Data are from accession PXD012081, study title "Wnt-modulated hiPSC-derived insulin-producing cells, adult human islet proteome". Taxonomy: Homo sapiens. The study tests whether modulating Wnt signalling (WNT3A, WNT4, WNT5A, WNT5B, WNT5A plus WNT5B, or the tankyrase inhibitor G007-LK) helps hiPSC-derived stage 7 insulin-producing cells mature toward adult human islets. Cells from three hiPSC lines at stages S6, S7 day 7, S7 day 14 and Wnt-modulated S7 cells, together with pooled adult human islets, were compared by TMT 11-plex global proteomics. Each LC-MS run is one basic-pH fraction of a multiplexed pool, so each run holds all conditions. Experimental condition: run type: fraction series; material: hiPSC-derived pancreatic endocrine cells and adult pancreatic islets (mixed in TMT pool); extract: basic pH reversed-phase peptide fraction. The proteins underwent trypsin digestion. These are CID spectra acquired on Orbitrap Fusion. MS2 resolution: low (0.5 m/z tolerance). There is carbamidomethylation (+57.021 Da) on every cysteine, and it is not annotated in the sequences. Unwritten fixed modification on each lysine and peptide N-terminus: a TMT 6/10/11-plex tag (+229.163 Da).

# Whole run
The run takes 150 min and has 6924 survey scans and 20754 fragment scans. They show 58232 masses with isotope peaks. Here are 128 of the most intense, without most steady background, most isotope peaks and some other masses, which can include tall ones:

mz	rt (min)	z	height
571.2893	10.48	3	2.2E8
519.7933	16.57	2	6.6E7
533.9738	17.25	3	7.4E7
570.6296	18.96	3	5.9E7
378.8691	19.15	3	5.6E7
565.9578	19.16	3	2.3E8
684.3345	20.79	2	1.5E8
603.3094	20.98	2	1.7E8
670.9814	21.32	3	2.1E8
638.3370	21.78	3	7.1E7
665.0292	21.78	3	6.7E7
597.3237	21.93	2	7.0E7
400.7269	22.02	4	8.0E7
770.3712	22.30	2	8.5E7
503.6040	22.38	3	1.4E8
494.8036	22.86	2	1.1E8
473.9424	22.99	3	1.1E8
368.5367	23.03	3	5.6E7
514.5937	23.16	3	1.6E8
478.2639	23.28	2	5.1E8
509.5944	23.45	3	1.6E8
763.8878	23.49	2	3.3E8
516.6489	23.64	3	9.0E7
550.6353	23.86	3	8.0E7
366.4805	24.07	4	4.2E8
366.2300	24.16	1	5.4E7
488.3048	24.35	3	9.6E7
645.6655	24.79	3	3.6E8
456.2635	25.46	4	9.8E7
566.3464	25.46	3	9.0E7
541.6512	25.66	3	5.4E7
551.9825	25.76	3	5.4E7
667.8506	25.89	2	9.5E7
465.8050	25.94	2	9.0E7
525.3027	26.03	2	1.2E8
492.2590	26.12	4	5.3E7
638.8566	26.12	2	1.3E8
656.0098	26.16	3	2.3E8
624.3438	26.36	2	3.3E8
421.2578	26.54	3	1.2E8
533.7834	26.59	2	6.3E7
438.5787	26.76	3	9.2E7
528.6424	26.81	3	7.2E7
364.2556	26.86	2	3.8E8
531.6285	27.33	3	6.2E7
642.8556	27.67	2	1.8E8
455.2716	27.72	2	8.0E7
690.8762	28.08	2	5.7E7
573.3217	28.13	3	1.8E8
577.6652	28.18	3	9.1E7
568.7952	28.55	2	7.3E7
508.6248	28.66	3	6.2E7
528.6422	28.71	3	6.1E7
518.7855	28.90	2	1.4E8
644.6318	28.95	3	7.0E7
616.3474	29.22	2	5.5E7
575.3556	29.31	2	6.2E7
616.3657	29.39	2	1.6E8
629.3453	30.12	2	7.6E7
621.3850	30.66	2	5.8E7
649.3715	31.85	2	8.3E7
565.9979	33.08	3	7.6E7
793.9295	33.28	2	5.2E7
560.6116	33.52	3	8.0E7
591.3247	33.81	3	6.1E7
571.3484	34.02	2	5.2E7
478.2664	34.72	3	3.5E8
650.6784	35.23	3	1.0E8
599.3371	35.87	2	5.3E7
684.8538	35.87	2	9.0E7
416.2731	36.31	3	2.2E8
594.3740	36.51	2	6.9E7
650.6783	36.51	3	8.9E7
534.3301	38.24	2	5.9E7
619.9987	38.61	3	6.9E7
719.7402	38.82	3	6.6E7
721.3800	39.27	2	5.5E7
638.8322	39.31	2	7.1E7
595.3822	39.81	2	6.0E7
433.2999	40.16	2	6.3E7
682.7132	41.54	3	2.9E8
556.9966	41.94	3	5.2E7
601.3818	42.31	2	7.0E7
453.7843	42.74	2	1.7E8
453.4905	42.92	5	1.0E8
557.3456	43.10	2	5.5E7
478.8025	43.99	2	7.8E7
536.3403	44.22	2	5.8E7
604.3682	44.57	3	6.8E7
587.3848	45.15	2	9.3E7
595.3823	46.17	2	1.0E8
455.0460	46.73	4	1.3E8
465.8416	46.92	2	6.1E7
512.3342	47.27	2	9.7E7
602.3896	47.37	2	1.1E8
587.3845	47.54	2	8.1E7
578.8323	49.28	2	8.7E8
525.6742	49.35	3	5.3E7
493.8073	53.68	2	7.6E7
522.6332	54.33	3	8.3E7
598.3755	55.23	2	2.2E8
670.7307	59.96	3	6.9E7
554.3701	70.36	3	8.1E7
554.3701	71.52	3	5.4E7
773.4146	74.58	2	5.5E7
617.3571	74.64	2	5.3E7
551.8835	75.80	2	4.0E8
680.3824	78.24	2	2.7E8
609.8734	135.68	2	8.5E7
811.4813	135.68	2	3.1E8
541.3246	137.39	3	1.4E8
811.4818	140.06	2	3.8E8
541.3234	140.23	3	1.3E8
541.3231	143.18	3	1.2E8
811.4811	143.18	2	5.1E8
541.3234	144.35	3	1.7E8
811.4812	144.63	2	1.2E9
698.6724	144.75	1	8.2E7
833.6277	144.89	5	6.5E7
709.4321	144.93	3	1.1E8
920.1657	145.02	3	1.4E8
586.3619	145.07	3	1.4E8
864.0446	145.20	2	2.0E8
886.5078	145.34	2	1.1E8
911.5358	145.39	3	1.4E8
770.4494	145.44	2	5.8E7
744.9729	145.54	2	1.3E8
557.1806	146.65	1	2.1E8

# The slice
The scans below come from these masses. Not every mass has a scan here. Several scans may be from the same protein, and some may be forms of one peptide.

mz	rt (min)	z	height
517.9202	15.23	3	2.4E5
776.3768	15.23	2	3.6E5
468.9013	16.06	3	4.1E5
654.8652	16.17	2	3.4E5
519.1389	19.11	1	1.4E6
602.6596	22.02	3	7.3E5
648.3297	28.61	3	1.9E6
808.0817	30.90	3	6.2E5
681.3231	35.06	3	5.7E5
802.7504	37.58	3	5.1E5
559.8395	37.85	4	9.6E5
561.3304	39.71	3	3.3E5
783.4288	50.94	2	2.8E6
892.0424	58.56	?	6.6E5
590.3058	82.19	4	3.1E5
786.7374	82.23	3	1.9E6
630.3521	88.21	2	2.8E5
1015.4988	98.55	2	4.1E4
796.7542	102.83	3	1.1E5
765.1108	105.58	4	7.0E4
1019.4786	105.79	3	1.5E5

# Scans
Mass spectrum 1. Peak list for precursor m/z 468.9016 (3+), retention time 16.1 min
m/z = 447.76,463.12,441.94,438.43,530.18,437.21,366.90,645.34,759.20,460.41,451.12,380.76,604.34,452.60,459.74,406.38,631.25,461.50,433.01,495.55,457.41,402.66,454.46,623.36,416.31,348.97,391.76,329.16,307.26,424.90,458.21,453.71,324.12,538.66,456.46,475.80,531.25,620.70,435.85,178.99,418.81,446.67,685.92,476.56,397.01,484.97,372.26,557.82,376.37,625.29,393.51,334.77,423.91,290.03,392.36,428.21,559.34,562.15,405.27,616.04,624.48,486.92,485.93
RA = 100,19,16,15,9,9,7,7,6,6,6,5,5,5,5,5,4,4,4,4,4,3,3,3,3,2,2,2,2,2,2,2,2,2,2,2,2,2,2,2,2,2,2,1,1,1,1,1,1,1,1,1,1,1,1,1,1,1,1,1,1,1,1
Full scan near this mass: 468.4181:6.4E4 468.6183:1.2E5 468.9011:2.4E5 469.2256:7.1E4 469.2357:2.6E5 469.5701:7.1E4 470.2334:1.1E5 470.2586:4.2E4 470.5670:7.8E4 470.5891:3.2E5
Top candidate: VFM(ox)HDNSPGR (0.99)
Protein: Serine/threonine-protein kinase mTOR (MTOR, P42345)
Interpreted peaks: precursor-H2O^3 = 463.12, b5^2 = 438.43, y6 = 645.34, b3 = 623.36, y4 = 416.31, y7^2 = 391.76, b3 isotope = 624.48

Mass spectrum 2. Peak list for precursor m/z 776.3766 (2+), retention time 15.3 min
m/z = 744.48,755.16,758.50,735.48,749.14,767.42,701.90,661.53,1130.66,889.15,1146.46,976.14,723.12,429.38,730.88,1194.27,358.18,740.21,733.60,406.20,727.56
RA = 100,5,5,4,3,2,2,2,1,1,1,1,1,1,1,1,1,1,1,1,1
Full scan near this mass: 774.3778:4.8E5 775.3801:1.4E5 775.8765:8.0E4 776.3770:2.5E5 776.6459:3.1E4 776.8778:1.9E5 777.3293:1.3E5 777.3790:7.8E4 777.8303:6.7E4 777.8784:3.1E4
Top candidate: QAM(ox)SPSVAECAR (0.90)
Protein: E3 ubiquitin-protein ligase MYCBP2 (MYCBP2, O75592)
Interpreted peaks: precursor-H2O^2 = 767.42, b9 = 1146.46

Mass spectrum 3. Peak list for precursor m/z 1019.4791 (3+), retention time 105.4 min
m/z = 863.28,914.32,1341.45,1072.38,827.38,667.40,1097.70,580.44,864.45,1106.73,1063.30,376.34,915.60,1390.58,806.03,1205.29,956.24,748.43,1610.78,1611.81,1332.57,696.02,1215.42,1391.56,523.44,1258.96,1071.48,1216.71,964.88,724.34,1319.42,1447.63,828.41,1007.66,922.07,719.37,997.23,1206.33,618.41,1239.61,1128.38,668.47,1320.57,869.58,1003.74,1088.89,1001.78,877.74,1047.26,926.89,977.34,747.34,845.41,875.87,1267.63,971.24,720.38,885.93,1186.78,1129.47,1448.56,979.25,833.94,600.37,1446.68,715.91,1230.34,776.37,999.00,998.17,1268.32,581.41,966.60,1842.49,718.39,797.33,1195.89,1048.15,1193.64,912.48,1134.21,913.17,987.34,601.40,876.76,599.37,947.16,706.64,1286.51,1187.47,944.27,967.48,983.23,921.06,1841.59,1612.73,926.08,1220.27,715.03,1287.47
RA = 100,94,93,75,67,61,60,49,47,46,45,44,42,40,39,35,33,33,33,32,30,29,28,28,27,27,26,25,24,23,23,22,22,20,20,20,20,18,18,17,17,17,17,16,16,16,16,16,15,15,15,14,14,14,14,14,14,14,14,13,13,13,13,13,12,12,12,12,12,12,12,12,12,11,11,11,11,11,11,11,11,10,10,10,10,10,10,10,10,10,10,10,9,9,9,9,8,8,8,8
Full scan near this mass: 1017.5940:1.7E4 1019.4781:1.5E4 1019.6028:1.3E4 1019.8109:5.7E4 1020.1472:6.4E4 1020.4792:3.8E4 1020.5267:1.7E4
Top candidate: SWDTGSPSSANAGYCASLTSCSGFK (0.99)
Protein: Lithostathine-1-beta (REG1B, P48304)
Interpreted peaks: b6 = 863.28, y6 = 914.32, b24^2 = 1341.45, b19^2 = 1072.38, y5 = 827.38, y4 = 667.40, y19^2 = 1097.70, y3 = 580.44, b6 isotope = 864.45, b20-H2O^2 = 1106.73, y1 = 376.34, b12 = 1390.58, b14^2 = 806.03, b10 = 1205.29, b14 = 1610.78, b14 isotope = 1611.81, b12^2 = 696.02, y9 = 1215.42, b12 isotope = 1391.56, y2 = 523.44, b17^2 = 964.88, b13^2 = 724.34, b11 = 1319.42, b13 = 1447.63, y5 isotope = 828.41, b4 = 719.37, b10 isotope = 1206.33, b3 = 618.41, y8 = 1128.38, y4 isotope = 668.47, b11 isotope = 1320.57, y14^2 = 869.58, b8 = 1047.26, y15^2 = 926.89, b6-H2O = 845.41, b23^2 = 1267.63, b15^2 = 885.93, y8 isotope = 1129.47, b13 isotope = 1448.56, y13^2 = 833.94, y11 = 1446.68, b5 = 776.37, y3 isotope = 581.41, b16 isotope = 1842.49, b8 isotope = 1048.15, b16-H2O^2 = 912.48, y10 = 1286.51, b10-H2O = 1187.47, b16 = 1841.59, y22^2 = 1220.27, y10 isotope = 1287.47

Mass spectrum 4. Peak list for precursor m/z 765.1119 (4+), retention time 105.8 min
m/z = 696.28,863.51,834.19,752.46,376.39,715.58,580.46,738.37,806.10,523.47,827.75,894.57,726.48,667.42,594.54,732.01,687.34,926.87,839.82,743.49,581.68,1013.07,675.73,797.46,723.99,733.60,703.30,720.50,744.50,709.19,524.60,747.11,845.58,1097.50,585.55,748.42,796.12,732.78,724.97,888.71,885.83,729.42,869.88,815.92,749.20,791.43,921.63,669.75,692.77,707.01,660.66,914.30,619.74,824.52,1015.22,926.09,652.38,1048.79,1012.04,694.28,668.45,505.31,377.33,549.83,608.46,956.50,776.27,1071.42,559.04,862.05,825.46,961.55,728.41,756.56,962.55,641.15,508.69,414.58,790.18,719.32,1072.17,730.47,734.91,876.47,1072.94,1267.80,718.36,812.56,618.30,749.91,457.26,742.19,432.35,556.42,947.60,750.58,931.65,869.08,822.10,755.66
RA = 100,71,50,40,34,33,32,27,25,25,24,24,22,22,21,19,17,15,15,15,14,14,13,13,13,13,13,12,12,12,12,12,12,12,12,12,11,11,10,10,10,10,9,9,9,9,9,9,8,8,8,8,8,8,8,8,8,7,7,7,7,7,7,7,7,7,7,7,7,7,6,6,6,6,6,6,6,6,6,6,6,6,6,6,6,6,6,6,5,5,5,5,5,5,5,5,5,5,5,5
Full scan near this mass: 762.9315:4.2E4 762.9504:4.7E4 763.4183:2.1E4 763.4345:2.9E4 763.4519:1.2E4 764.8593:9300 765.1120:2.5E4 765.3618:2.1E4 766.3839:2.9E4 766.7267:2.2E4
Top candidate: SWDTGSPSSANAGYCASLTSCSGFK isolated at M+1 (0.95)
Protein: Lithostathine-1-beta (REG1B, P48304)
Interpreted peaks: b12^2 = 696.28, b6 = 863.51, y13^2 = 834.19, y1 = 376.39, b13-H2O^2 = 715.58, y3 = 580.46, y2 = 523.47, y4 = 667.42, y15^2 = 926.87, y11^2 = 723.99, y19^2 = 1097.50, b16^2 = 921.63, y4 isotope = 668.45, y1 isotope = 377.33, y9^2 = 608.46, b19^2 = 1072.17

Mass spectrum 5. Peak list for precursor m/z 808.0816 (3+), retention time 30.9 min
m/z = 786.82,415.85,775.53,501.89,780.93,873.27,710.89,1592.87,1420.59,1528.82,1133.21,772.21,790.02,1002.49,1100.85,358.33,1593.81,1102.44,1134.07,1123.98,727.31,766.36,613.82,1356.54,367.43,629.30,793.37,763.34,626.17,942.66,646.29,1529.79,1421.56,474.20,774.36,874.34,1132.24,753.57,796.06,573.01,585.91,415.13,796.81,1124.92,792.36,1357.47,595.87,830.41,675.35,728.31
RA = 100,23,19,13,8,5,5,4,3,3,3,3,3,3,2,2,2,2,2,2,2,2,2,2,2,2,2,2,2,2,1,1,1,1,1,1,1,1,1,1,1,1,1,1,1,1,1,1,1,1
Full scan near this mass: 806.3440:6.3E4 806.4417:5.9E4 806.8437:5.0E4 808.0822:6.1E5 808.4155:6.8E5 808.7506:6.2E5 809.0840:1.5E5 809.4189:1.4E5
Top candidate: QKN(deam)GDTSTEEPM(ox)LNVQR (0.80); QKN(deam)GDTSTEEP(ox)MLNVQR (0.15)
The fragments leave the site open.
Protein: Small ribosomal subunit protein mS34 (MRPS34, P82930)
Interpreted peaks for the leading candidate: b3^2 = 415.85, b10^2 = 775.53, y8^2 or b5^2 = 501.89, y7 = 873.27, y14 = 1592.87, y14 isotope = 1593.81, y7 isotope = 874.34

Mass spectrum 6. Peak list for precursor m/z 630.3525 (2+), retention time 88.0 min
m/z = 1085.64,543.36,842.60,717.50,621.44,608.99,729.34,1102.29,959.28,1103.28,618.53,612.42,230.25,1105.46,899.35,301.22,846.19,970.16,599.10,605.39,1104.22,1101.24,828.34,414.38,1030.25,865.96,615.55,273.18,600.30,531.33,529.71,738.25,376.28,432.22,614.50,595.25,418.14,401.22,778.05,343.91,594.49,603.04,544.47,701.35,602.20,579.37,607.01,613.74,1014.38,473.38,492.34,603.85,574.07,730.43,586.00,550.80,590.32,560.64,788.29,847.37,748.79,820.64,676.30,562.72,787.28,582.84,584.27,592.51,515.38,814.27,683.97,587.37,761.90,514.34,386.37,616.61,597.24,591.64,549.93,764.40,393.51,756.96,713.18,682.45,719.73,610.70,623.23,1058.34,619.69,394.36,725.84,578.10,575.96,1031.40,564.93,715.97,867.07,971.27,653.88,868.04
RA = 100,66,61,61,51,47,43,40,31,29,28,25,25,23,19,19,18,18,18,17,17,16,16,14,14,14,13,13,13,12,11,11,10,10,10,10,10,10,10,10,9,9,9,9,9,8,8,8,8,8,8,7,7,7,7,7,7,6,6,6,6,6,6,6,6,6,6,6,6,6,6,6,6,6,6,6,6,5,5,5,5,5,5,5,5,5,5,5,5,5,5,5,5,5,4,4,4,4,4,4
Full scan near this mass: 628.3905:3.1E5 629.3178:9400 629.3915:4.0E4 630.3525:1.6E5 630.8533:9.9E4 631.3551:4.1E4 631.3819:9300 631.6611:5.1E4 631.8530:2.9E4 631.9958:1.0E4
Top candidate: ALEWLGADR (0.99)
Protein: Serine/threonine-protein kinase mTOR (MTOR, P42345)
Interpreted peaks: b8 = 1085.64, b3 = 543.36, b5 = 842.60, y6 = 717.50, precursor-H2O^2 = 621.44, b4 = 729.34, y8 = 959.28, b6 = 899.35, b1 = 301.22, y7 = 846.19, y7-H2O = 828.34, b2 = 414.38, a1 or y2-NH3 = 273.18, y5 = 531.33, y4 = 418.14, y4-NH3 = 401.22, b3 isotope = 544.47, b4 isotope = 730.43, y7 isotope = 847.37, a3 = 515.38, y5-NH3 = 514.34, a2 = 386.37

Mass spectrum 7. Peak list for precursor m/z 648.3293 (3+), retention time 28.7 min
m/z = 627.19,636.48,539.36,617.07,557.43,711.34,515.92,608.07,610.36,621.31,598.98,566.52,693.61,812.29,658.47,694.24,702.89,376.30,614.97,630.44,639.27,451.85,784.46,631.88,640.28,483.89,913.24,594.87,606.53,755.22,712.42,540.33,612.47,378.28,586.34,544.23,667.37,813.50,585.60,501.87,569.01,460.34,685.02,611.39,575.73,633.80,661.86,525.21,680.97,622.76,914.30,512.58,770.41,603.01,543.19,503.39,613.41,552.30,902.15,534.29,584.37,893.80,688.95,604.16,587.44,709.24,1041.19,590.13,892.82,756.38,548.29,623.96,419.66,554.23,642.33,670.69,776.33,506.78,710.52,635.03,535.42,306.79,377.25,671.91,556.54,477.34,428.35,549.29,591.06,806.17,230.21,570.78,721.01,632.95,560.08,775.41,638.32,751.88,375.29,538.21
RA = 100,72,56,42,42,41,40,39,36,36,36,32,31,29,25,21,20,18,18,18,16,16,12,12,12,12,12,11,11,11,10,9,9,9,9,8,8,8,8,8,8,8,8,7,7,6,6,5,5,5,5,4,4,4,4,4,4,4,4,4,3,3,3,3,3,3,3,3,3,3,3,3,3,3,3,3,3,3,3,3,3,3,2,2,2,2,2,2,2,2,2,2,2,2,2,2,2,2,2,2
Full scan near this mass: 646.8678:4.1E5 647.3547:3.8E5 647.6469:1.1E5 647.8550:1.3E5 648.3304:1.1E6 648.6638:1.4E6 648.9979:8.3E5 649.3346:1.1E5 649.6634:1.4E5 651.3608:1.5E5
Top candidate: SWHDM(ox)QTTTAYK (0.99)
Protein: Tumor protein D53 (TPD52L1, Q16890)
Interpreted peaks: y2 = 539.36, b8^2 = 617.07, b7-H2O^2 = 557.43, y4 = 711.34, b6^2 = 515.92, y3 = 610.36, b7^2 = 566.52, y5 = 812.29, b9-H2O^2 = 658.47, b10^2 = 702.89, y1 = 376.30, b5^2 = 451.85, b11^2 = 784.46, y8^2 = 594.87, b4 = 755.22, y4 isotope = 712.42, y2 isotope = 540.33, b4^2 = 378.28, b9^2 = 667.37, y3 isotope = 611.39, b2 = 503.39, b4 isotope = 756.38, y1 isotope = 377.25

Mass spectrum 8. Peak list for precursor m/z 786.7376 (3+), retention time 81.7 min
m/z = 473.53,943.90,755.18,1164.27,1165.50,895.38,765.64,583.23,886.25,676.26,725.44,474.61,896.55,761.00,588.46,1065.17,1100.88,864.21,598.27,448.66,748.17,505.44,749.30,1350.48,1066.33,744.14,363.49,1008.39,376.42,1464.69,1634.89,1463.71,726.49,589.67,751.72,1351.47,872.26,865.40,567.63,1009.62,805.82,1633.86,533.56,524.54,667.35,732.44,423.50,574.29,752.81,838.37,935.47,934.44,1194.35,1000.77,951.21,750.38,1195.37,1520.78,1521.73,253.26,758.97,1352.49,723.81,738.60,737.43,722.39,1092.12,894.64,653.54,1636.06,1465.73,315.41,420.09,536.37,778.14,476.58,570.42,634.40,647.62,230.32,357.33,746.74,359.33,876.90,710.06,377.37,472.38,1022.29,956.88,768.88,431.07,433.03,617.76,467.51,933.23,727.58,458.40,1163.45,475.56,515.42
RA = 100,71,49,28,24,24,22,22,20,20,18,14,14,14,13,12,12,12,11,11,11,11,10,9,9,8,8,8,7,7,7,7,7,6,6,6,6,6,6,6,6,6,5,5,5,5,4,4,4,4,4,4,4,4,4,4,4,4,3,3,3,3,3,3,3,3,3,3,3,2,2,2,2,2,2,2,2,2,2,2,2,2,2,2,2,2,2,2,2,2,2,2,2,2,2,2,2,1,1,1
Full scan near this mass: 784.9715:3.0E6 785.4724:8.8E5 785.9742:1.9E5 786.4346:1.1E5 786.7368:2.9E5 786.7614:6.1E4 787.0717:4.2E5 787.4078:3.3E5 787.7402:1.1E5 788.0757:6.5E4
Top candidate: ESSTDDSNVWIGLHDPK (0.99)
Protein: Lithostathine-1-beta (REG1B, P48304)
Interpreted peaks: y2 = 473.53, b15^2 = 943.90, b9 = 1164.27, y6 = 895.38, b9^2 = 583.23, b14^2 = 886.25, b10^2 = 676.26, y4 = 725.44, y2 isotope = 474.61, y6 isotope = 896.55, b12^2 = 761.00, y3 = 588.46, b8 = 1065.17, b6 = 864.21, y8^2 = 598.27, y6^2 = 448.66, y11^2 = 748.17, b10 = 1350.48, b8 isotope = 1066.33, y7 = 1008.39, b11 isotope = 1464.69, b11 = 1463.71, y4 isotope = 726.49, b10 isotope = 1351.47, b6 isotope = 865.40, b13 = 1633.86, b11^2 = 732.44, y5 = 838.37, b7 = 951.21, b12 = 1520.78, b12 isotope = 1521.73, b4 = 634.40

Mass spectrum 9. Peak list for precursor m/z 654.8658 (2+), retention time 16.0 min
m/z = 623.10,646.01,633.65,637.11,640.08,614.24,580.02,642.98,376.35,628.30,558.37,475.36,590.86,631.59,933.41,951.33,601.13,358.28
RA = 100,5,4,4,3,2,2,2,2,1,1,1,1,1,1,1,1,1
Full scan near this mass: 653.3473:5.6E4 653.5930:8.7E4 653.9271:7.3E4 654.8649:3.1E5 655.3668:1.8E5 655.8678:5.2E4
Top candidate: QAEM(ox)EVK (0.55); QDEMTVK (0.35)
More than one sequence is compatible with the scan.
Protein: UBX domain-containing protein 4 (UBXN4, Q92575), if the peptide is right
Interpreted peaks for the leading candidate: precursor-H2O^2 = 646.01, y1 = 376.35, b3 = 558.37, y2 = 475.36

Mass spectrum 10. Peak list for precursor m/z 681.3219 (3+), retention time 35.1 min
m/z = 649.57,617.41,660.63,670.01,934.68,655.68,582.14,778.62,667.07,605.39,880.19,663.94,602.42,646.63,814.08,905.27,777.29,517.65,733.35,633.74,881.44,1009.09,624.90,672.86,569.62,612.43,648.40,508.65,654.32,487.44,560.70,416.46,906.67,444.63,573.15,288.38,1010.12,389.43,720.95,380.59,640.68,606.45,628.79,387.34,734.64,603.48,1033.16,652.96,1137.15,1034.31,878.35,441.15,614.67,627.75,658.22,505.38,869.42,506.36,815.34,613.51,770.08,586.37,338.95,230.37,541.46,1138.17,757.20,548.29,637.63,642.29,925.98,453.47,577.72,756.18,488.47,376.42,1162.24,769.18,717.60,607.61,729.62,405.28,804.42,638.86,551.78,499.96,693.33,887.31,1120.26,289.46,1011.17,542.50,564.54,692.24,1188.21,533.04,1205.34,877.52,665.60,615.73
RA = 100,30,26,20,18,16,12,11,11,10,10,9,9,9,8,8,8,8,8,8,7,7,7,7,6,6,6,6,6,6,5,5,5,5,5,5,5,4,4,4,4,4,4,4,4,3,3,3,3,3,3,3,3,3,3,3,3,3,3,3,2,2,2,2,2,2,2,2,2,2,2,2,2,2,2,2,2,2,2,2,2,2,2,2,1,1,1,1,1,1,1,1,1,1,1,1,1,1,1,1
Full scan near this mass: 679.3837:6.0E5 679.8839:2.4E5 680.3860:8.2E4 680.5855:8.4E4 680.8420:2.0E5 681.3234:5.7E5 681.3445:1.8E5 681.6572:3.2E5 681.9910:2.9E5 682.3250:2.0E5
Top candidate: EM(ox)VATQQEM(ox)MDAQLR (0.98)
Protein: NADH dehydrogenase [ubiquinone] 1 beta subcomplex subunit 7 (NDUFB7, P17568)
Interpreted peaks: b14^2 = 934.68, b9^2 = 655.68, b8^2 = 582.14, b11^2 = 778.62, b3 = 605.39, y7 = 880.19, y5 = 602.42, b9-H2O^2 or b9-NH3^2 = 646.63, b12^2 = 814.08, b6 = 905.27, b5 = 777.29, y6 = 733.35, b3 isotope = 606.45, y5 isotope = 603.48, b4-H2O = 658.22, y8^2 = 505.38

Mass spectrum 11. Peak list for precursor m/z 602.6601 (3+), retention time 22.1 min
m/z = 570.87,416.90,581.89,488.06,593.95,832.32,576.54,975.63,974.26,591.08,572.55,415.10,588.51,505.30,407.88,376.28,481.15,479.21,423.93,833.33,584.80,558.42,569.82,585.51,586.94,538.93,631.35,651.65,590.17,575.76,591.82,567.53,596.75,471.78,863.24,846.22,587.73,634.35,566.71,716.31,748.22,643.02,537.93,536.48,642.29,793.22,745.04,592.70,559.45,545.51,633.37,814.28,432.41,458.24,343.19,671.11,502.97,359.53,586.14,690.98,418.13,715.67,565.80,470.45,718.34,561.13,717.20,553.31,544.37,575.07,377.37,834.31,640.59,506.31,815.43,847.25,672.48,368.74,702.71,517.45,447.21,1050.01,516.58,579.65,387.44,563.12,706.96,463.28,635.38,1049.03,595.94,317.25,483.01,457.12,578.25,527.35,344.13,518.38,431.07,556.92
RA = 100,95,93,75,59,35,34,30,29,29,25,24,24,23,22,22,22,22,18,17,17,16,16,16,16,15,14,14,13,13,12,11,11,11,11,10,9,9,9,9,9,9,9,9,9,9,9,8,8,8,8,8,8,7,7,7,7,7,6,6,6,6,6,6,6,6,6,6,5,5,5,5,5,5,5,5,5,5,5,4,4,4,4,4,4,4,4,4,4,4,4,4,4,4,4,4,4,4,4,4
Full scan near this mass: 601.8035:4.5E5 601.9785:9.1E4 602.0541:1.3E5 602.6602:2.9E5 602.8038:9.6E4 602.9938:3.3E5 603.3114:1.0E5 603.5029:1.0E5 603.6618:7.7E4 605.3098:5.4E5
Top candidate: SSLNSQQPTEEK (0.99)
Protein: E3 ubiquitin-protein ligase MYCBP2 (MYCBP2, O75592)
Interpreted peaks: y5^2 = 416.90, b7^2 = 488.06, y5 = 832.32, b7 = 974.26, y8^2 = 588.51, y2 = 505.30, y1 = 376.28, y6^2 = 481.15, b6^2 = 423.93, y5 isotope = 833.33, b9^2 = 586.94, b4 = 631.35, b10^2 = 651.65, precursor-H2O^3 = 596.75, b6 = 846.22, y3 = 634.35, y1 isotope = 377.37, y2 isotope = 506.31, b6 isotope = 847.25, y3 isotope = 635.38, b1 = 317.25

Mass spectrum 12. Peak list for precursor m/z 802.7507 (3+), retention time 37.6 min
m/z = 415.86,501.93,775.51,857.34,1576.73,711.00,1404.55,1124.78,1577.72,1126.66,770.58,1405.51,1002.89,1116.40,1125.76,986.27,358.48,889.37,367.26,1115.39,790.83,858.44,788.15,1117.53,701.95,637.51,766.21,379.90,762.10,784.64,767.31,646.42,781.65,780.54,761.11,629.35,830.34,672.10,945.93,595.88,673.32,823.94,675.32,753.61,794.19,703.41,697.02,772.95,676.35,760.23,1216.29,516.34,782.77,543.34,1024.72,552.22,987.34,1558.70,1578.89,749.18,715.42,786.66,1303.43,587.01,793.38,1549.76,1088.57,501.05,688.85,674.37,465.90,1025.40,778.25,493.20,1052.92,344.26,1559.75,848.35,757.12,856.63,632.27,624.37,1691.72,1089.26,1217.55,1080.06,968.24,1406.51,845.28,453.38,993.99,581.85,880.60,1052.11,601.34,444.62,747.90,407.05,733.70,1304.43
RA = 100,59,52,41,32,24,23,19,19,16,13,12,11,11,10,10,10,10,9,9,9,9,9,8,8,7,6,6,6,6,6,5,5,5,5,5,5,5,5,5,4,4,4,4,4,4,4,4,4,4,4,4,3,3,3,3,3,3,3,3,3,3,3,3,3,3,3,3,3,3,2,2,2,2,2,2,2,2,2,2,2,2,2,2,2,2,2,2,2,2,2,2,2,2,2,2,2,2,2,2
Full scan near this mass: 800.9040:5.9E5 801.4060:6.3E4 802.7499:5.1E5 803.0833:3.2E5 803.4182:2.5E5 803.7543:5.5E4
Top candidate: QKN(deam)GDTSTEEPMLNVQR (0.99)
Protein: Small ribosomal subunit protein mS34 (MRPS34, P82930)
Interpreted peaks: b3^2 = 415.86, b5^2 = 501.93, b10^2 = 775.51, y7 = 857.34, y14 = 1576.73, b9^2 = 711.00, y12 = 1404.55, y14 isotope = 1577.72, y12 isotope = 1405.51, b14^2 = 1002.89, b16^2 = 1116.40, y8 = 986.27, b2^2 = 358.48, b12^2 = 889.37, y9 = 1115.39, y7 isotope = 858.44, b8^2 = 646.42, y5 = 629.35, b3 = 830.34, b13^2 = 945.93, b11^2 = 823.94, y4 = 516.34, y8 isotope = 987.34, b2 = 715.42, y11 = 1303.43, b10 = 1549.76, y15 = 1691.72, y11 isotope = 1304.43

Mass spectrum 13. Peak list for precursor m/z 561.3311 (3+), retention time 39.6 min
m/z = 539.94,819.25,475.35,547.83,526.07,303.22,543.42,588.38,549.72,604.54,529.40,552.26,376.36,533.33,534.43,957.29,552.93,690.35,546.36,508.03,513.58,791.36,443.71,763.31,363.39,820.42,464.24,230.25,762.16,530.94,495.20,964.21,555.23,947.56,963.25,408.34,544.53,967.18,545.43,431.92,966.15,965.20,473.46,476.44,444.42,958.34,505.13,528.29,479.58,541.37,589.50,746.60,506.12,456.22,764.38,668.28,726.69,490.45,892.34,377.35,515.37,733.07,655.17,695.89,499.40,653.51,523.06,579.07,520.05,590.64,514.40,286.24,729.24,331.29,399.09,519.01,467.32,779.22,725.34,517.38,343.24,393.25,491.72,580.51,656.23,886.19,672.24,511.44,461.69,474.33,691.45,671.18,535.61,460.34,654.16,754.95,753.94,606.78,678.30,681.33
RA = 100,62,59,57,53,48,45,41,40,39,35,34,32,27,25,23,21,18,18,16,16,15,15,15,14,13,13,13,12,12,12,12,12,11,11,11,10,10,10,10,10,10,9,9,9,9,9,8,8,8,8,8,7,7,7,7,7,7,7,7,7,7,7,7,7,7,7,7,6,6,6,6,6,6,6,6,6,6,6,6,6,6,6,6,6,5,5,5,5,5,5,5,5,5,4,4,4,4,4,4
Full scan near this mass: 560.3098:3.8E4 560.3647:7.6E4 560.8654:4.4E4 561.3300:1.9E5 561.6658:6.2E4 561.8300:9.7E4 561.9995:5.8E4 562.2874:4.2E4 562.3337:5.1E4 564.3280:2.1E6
Top candidate: HTAEFAAHLVK (0.98)
Protein: TBC domain-containing protein kinase-like protein (TBCK, Q8TEA7)
Interpreted peaks: y2 = 475.35, b8^2 = 547.83, y3 = 588.38, b9^2 = 604.54, y1 = 376.36, b7 = 957.29, y7^2 = 508.03, b6^2 = 443.71, y4^2 = 363.39, b5^2 = 408.34, y2 isotope = 476.44, b7 isotope = 958.34, y3 isotope = 589.50, b4 = 668.28, y1 isotope = 377.35, y4 = 725.34

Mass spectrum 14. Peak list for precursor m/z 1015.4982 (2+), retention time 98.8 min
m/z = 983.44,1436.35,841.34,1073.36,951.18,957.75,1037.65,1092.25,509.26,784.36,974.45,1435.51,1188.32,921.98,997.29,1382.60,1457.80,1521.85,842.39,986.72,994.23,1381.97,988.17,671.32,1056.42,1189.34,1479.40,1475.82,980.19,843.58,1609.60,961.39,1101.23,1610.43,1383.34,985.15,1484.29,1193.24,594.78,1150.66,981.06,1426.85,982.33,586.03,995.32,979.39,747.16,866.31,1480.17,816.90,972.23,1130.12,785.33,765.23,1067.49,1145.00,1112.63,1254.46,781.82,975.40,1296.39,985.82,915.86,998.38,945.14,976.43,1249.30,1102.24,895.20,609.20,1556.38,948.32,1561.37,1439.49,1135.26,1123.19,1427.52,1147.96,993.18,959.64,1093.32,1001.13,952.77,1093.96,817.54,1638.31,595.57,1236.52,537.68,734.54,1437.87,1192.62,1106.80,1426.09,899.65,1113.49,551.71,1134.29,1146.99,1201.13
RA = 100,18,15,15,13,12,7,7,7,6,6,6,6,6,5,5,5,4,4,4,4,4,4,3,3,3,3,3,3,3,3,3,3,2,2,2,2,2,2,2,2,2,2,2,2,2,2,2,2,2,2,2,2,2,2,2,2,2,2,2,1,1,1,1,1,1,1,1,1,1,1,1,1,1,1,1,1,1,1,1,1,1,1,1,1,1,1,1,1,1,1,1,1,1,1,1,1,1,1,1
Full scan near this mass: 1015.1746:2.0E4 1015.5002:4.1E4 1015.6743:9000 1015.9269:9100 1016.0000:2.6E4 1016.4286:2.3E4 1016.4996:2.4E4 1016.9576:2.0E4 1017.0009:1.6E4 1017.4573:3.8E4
Top candidate: M(ox)LTNAMEVTGLDGNYR (0.80); MLTNAM(ox)EVTGLDGNYR (0.05)
The fragments leave the site open.
Protein: Serine/threonine-protein kinase mTOR (MTOR, P42345)
Interpreted peaks for the leading candidate: y4 = 509.26, b12 = 1521.85

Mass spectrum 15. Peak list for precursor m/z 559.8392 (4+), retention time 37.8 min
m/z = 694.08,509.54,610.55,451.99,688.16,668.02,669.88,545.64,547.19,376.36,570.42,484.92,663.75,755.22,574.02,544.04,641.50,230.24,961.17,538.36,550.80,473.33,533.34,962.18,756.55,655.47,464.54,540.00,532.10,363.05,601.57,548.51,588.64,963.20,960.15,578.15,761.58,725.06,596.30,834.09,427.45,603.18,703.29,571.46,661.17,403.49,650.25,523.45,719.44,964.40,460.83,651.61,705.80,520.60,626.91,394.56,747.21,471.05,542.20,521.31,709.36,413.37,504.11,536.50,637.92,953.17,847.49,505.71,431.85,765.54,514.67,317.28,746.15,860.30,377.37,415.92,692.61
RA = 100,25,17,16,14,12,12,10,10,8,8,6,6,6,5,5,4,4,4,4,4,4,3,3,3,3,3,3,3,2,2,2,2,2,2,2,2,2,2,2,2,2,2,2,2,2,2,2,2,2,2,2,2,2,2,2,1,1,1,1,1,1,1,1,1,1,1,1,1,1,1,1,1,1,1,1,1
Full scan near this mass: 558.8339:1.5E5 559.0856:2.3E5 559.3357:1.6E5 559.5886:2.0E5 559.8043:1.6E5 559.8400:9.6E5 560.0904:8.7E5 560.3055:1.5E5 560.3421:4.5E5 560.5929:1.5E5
Top candidate: SIKDDEYKPPK (0.99)
Protein: Zinc transporter 7 (SLC30A7, Q8NEW0)
Interpreted peaks: b5^2 = 509.54, y6^2 = 610.55, b4^2 = 451.99, y7^2 = 668.02, y5^2 = 545.64, y1 = 376.36, y3 = 570.42, b6^2 = 574.02, y2 = 473.33, b7^2 = 655.47, y4^2 = 464.54, b8^2 = 834.09, y3 isotope = 571.46, y1 isotope = 377.37

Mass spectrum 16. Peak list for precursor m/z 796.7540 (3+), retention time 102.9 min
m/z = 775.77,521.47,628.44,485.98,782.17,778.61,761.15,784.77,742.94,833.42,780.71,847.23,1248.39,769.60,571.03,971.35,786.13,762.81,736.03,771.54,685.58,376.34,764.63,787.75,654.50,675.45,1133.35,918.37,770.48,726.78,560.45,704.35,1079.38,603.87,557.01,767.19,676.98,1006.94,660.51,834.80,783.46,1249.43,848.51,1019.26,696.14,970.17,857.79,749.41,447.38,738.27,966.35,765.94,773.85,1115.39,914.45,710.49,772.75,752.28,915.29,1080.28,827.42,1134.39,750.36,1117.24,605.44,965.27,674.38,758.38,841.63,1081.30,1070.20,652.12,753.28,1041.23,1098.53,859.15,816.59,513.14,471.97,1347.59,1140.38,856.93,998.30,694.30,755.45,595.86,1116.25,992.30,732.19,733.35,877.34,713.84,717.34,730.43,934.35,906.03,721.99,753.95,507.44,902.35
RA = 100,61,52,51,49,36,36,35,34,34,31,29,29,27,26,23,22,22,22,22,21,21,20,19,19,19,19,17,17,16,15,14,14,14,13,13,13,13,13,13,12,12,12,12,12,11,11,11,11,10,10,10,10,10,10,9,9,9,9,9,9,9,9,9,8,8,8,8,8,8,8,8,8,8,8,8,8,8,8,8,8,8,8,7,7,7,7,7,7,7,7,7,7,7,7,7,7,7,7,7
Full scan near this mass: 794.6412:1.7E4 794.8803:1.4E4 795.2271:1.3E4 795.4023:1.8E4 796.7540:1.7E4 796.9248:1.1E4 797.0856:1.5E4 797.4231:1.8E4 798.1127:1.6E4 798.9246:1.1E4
Top candidate: VEVFEHAVN(deam)NTAGDDLAK (0.90); VEVFEHAVNN(deam)TAGDDLAK (0.10)
The fragments leave the site open.
Protein: Serine/threonine-protein kinase mTOR (MTOR, P42345)
Interpreted peaks for the leading candidate: b7^2 = 521.47, b9^2 = 628.44, b6^2 = 485.98, y13^2 = 778.61, b5 = 833.42, y6 = 847.23, y10 = 1248.39, b16^2 = 971.35, b11^2 = 736.03, b12^2 = 771.54, b10^2 = 685.58, y1 = 376.34, y4 = 675.45, y9 = 1133.35, y7 = 918.37, y3 = 560.45, b4 = 704.35, b17^2 = 1006.94, y10 isotope = 1249.43, y8 = 1019.26, y2 = 447.38, y9 isotope = 1134.39, y11^2 = 674.38, y11 = 1347.59, b8 = 1140.38, b15-H2O^2 = 906.03

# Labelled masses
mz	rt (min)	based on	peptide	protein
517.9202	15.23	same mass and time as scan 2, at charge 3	QAM(ox)SPSVAECAR	MYCBP2
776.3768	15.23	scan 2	QAM(ox)SPSVAECAR	MYCBP2
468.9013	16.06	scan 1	VFM(ox)HDNSPGR	MTOR
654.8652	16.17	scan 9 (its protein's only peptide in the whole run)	QAEM(ox)EVK (uncertain)	UBXN4, if the peptide is right (rests on one peptide)
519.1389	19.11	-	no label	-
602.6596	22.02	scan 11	SSLNSQQPTEEK	MYCBP2
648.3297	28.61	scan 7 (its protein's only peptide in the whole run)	SWHDM(ox)QTTTAYK	TPD52L1 (rests on one peptide)
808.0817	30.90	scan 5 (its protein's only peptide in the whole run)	QKN(deam)GDTSTEEPM(ox)LNVQR (site uncertain)	MRPS34 (rests on one peptide)
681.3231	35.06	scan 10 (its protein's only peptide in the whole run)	EM(ox)VATQQEM(ox)MDAQLR	NDUFB7 (rests on one peptide)
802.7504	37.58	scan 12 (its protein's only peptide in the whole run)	QKN(deam)GDTSTEEPMLNVQR	MRPS34 (rests on one peptide)
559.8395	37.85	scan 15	SIKDDEYKPPK	SLC30A7
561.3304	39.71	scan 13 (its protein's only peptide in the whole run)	HTAEFAAHLVK	TBCK (rests on one peptide)
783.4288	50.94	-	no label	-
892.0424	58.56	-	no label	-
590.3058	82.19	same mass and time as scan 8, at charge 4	ESSTDDSNVWIGLHDPK	REG1B
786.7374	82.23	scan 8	ESSTDDSNVWIGLHDPK	REG1B
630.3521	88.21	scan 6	ALEWLGADR	MTOR
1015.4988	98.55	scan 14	M(ox)LTNAMEVTGLDGNYR (site uncertain)	MTOR
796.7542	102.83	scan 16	VEVFEHAVN(deam)NTAGDDLAK (site uncertain)	MTOR
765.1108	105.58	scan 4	SWDTGSPSSANAGYCASLTSCSGFK isolated at M+1	REG1B
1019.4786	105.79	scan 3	SWDTGSPSSANAGYCASLTSCSGFK	REG1B

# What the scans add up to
- Scans 1, 6, 14 and 16: 4 peptides of Serine/threonine-protein kinase mTOR (MTOR, P42345). These scans cover residues 152-160, 1081-1090, 2284-2301 and 2382-2397 of its 2549 residues.
- Scans 2 and 11: 2 peptides of E3 ubiquitin-protein ligase MYCBP2 (MYCBP2, O75592). These scans cover residues 3021-3032 and 3070-3081 of its 4678 residues.
- Scans 3, 4 and 8: 2 peptides of Lithostathine-1-beta (REG1B, P48304). These scans cover residues 90-106 and 123-147 of its 166 residues.